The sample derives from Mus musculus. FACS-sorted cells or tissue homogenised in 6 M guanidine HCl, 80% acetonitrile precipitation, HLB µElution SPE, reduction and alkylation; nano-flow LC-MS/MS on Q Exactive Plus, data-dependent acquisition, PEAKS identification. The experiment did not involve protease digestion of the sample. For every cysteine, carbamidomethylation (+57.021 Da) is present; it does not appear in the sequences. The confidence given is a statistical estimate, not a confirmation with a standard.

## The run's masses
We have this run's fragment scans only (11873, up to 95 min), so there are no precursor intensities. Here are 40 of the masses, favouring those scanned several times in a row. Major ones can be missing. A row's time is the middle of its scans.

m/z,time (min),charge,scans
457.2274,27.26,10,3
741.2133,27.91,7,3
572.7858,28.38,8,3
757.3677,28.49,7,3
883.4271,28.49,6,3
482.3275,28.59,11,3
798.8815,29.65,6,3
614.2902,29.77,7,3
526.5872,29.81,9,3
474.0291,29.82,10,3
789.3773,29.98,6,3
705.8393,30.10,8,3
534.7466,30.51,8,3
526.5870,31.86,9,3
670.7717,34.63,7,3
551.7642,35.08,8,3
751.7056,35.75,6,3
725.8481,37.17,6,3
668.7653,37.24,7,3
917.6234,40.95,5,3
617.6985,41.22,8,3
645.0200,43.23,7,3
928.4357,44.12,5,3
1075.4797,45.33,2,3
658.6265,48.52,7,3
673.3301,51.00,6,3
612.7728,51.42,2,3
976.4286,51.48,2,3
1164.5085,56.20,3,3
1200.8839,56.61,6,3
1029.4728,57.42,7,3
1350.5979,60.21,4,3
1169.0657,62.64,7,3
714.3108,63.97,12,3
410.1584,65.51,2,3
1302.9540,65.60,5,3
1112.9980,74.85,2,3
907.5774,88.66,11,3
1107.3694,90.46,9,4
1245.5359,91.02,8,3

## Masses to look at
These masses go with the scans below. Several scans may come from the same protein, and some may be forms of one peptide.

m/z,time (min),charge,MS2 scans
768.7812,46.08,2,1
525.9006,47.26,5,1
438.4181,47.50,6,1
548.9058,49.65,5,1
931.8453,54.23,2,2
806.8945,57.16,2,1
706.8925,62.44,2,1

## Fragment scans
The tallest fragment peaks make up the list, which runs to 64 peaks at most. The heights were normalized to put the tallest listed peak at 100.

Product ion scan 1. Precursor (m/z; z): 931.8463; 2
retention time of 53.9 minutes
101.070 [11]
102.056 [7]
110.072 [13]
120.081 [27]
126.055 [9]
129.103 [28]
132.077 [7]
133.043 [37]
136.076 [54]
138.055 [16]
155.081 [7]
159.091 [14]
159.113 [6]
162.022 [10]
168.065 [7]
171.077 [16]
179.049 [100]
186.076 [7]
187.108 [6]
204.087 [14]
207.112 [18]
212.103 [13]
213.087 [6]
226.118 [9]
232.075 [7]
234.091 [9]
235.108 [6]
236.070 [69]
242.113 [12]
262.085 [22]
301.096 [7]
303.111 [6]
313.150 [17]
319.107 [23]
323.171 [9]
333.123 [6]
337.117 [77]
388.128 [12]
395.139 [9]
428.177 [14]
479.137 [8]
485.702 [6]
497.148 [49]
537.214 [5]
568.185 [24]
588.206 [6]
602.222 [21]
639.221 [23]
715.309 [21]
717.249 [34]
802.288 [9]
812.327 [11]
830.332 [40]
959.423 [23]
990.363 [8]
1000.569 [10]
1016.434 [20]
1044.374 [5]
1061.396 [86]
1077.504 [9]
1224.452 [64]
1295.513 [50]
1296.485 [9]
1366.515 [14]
Candidate sequences:
1. DPNTCEICAYAACTGC: almost certain
Peak assignments:
102.056	imm(E)
133.043	imm(C(cam))
136.076	imm(Y)
179.049	y1
207.112	int(AY-CO)
212.103	int(PN)
213.087	b2
232.075	int(CA)
234.091	int(TC-CO)
235.108	int(AY)
236.070	y2
262.085	int(TC)
303.111	int(AAC)
313.150	int(PNT)
319.107	y3-H2O
333.123	int(ACT)
337.117	y3
395.139	int(CAY)
428.177	b4
479.137	y4-H2O
497.148	y4
568.185	y5
588.206	b5
602.222	int(PNTCE)
639.221	y6
715.309	int(PNTCEI)
717.249	b6
802.288	y7
812.327	b7-H2O
830.332	b7
990.363	b8
1044.374	b9-NH3
1061.396	b9
1224.452	b10
1295.513	b11

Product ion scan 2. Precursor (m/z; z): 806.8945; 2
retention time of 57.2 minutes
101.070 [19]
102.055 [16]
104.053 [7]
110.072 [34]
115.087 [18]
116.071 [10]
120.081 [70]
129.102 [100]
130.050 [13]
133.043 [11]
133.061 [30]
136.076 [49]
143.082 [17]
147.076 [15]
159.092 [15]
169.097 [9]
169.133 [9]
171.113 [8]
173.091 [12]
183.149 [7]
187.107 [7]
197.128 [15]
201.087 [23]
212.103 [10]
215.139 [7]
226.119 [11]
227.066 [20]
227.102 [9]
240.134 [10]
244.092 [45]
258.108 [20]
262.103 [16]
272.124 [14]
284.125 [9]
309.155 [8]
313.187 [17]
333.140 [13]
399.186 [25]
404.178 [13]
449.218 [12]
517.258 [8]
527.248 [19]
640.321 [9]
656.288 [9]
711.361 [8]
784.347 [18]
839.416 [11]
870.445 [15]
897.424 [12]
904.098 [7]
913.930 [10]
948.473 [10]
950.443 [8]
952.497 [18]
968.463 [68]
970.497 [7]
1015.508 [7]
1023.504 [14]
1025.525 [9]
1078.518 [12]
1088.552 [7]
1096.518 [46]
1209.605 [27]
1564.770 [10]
Candidate sequences:
1. QEPTAEQLAQIAAEN: almost certain
Peak assignments:
101.070	a1
102.055	imm(E)
133.061	y1
244.092	y2-H2O
258.108	b2
262.103	y2
272.124	int(AAE)
313.187	int(QLA)
333.140	y3
399.186	int(EPTA)
404.178	y4
517.258	y5
527.248	b5
656.288	b6
784.347	b7
897.424	b8
950.443	b9-H2O
968.463	b9
1078.518	b10-H2O
1096.518	b10
1209.605	b11

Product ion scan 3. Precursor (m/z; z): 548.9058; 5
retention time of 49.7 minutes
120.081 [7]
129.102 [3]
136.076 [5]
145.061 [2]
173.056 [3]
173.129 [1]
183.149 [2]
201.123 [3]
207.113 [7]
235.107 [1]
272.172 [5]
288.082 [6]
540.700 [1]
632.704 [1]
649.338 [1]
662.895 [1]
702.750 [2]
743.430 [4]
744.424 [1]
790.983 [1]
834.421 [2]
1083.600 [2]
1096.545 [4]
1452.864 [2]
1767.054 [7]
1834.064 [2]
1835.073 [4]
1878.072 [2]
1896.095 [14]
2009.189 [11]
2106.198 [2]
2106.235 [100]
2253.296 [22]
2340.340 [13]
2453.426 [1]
Candidate sequences:
1. DGDLSFPLESVKKLKGLREVQEPR: almost certain
Peak assignments:
120.081	imm(F)
145.061	a2
173.056	b2
173.129	int(LS-CO)
201.123	int(LS)
207.113	int(SF-CO)
235.107	int(SF)
272.172	y2
288.082	b3
632.704	y16 3+
662.895	y11 2+
702.750	y18 3+
790.983	y13 2+
1083.600	y9
1452.864	y12
1767.054	y15
1896.095	y16
2009.189	y17
2106.235	y18
2253.296	y19
2340.340	y20
2453.426	y21

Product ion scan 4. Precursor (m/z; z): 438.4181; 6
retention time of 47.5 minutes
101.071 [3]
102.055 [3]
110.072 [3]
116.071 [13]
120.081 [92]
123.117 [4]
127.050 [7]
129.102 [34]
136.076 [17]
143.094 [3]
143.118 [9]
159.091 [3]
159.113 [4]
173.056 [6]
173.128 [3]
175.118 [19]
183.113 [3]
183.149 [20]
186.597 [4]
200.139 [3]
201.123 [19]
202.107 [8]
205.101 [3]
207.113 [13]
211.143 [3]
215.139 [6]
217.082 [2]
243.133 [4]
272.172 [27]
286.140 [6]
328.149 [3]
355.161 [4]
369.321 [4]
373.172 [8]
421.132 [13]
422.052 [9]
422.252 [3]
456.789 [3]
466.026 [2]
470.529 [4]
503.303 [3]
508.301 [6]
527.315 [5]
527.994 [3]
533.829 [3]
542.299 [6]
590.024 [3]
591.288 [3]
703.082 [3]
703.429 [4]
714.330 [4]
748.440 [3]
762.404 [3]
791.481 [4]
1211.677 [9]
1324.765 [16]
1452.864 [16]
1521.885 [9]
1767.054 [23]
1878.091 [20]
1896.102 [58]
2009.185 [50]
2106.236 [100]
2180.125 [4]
Against scan 3, the neutral mass is about 115.03 Da lighter. Shared peaks include that scan's y2, y12, y15, y16, y17 and y18. Shifted by that mass: that scan's b3 to 173.056 (b2 here).
Candidate sequences:
1. GDLSFPLESVKKLKGLREVQEPR: almost certain
Peak assignments:
101.071	imm(Q)
102.055	imm(E)
120.081	imm(F)
173.056	b2
173.128	int(LS-CO)
175.118	y1
183.113	int(LS-H2O)
183.149	int(PL-CO)
201.123	int(LS)
211.143	int(PL)
215.139	int(LE-CO)
217.082	int(ES)
243.133	int(LE)
272.172	y2
286.140	b3
355.161	b4-H2O
373.172	b4
542.299	y9 2+
1211.677	y10
1324.765	y11
1452.864	y12
1767.054	y15
1878.091	y16-H2O
1896.102	y16
2009.185	y17
2106.236	y18

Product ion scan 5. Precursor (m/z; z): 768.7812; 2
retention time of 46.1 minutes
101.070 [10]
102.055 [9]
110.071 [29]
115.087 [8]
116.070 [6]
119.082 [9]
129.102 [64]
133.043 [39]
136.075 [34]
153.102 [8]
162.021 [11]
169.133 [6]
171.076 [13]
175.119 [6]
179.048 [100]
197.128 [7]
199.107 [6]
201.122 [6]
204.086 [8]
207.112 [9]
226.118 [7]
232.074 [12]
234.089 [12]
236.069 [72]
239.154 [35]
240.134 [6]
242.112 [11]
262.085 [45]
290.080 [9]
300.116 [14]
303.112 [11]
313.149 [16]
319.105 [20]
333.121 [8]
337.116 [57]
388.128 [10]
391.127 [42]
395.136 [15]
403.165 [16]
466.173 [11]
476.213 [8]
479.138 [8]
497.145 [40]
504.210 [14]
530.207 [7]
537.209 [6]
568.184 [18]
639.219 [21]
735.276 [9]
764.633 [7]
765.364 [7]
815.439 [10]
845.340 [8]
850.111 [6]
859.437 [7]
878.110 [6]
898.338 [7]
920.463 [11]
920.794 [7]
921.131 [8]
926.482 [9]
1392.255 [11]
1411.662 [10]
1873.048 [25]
Relative to scan 1, the neutral mass is about 326.13 Da lighter. The peaks in common include that scan's y1, y2, y3, y4, y5 and y6. Moved by the same mass: that scan's b6 to 391.127 (b3 here), b7 to 504.210 (b4 here), b9 to 735.276 (b6 here), b10 to 898.338 (b7 here).
Candidate sequences:
1. TCEICAYAACTGC: almost certain
Peak assignments:
102.055	imm(E)
133.043	imm(C(cam))
136.075	imm(Y)
179.048	y1
232.074	int(CA)
234.089	a2
236.069	y2
262.085	b2
290.080	int(CE)
303.112	int(AAC)
319.105	y3-H2O
333.121	int(ACT)
337.116	y3
391.127	b3
395.136	int(CAY)
403.165	int(CEI)
466.173	int(CAYA)
476.213	a4
479.138	y4-H2O
497.145	y4
504.210	b4
568.184	y5
639.219	y6
735.276	b6
898.338	b7

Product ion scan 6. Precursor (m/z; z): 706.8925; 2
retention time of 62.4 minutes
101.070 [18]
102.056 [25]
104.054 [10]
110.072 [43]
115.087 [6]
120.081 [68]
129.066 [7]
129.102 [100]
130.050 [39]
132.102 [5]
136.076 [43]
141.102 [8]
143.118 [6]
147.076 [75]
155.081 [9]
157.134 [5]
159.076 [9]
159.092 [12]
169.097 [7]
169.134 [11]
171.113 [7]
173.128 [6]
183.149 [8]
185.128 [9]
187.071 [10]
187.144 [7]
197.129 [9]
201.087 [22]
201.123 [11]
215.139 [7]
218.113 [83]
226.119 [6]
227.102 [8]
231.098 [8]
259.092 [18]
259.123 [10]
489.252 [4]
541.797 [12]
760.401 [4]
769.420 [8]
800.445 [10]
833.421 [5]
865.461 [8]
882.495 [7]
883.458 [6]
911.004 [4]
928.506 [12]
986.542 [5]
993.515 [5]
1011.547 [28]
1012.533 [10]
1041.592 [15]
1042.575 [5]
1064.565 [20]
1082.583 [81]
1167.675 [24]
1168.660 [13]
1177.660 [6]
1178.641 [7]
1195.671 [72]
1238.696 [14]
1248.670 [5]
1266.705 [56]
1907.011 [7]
Candidate sequences:
1. EEILQRLEAIAQ: almost certain
Peak assignments:
101.070	imm(Q)
102.056	a1
129.066	y1-H2O
130.050	y1-NH3
147.076	y1
157.134	int(AI-CO)
185.128	int(AI)
201.087	y2-NH3
218.113	y2
231.098	a2
259.092	b2
541.797	b9 2+
769.420	b6
1011.547	b8
1064.565	b9-H2O
1082.583	b9
1167.675	a10
1177.660	b10-H2O
1178.641	b10-NH3
1195.671	b10
1266.705	b11

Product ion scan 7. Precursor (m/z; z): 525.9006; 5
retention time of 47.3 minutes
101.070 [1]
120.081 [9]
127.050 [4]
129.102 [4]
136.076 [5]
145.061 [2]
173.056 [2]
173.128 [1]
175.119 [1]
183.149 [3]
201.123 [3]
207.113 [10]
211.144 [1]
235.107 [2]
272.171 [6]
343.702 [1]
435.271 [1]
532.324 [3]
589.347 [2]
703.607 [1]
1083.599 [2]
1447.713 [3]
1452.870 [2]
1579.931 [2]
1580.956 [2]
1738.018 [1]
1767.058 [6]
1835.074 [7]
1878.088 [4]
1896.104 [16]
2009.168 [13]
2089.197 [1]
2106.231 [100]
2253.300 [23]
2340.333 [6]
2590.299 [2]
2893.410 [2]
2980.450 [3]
The same neutral mass as scan 4, in a different charge state and at about the same time. The peaks in common include that scan's b2, y1, y2, y12, y15, y16, y17 and y18.
Candidate sequences:
1. GDLSFPLESVKKLKGLREVQEPR: almost certain
Peak assignments:
101.070	imm(Q)
120.081	imm(F)
145.061	a2
173.056	b2
173.128	int(LS-CO)
175.119	y1
183.149	int(PL-CO)
201.123	int(LS)
207.113	int(SF-CO)
211.144	int(PL)
235.107	int(SF)
272.171	y2
1083.599	y9
1452.870	y12
1580.956	y13
1767.058	y15
1878.088	y16-H2O
1896.104	y16
2009.168	y17
2089.197	y18-NH3
2106.231	y18
2253.300	y19
2340.333	y20

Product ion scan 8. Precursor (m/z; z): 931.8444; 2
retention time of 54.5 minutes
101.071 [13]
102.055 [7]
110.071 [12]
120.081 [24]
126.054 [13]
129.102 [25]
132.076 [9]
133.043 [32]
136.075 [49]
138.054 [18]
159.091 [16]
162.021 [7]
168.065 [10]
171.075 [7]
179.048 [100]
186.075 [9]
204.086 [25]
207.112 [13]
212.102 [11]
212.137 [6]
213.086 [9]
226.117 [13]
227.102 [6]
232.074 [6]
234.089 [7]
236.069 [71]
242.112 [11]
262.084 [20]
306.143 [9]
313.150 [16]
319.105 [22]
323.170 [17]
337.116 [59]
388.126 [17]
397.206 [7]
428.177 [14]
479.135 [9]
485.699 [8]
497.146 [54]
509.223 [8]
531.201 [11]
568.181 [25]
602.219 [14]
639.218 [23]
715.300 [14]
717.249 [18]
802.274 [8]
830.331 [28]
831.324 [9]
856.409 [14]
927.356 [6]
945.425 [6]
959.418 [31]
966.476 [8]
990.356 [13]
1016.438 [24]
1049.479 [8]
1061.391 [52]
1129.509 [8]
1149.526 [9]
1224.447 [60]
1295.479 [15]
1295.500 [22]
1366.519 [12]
Same precursor as scan 1. Shared peaks include that scan's b11, y1, y2, y3, y4, y5, y6 and y7.
Candidate sequences:
1. DPNTCEICAYAACTGC: almost certain
Peak assignments:
102.055	imm(E)
133.043	imm(C(cam))
136.075	imm(Y)
179.048	y1
212.102	int(PN)
213.086	b2
232.074	int(CA)
234.089	int(TC-CO)
236.069	y2
262.084	int(TC)
306.143	int(AYA)
313.150	int(PNT)
319.105	y3-H2O
337.116	y3
428.177	b4
479.135	y4-H2O
497.146	y4
568.181	y5
602.219	int(PNTCE)
639.218	y6
715.300	int(PNTCEI)
717.249	b6
802.274	y7
830.331	b7
990.356	b8
1061.391	b9
1224.447	b10
1295.500	b11
1366.519	b12

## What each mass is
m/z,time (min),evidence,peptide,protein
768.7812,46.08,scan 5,TCEICAYAACTGC,Guca2a
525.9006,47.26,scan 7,GDLSFPLESVKKLKGLREVQEPR,Guca2a
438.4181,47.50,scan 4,GDLSFPLESVKKLKGLREVQEPR,Guca2a
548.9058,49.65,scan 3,DGDLSFPLESVKKLKGLREVQEPR,Guca2a
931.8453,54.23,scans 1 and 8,DPNTCEICAYAACTGC,Guca2a
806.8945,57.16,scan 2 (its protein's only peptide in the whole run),QEPTAEQLAQIAAEN,Arhgdia (rests on one peptide)
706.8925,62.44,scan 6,EEILQRLEAIAQ,Guca2a

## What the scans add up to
- Scans 1, 3, 4, 5, 6, 7 and 8: 5 peptides of Guanylin (Guca2a, P33680). These scans cover residues 26-49 and 89-116 of its 116 residues.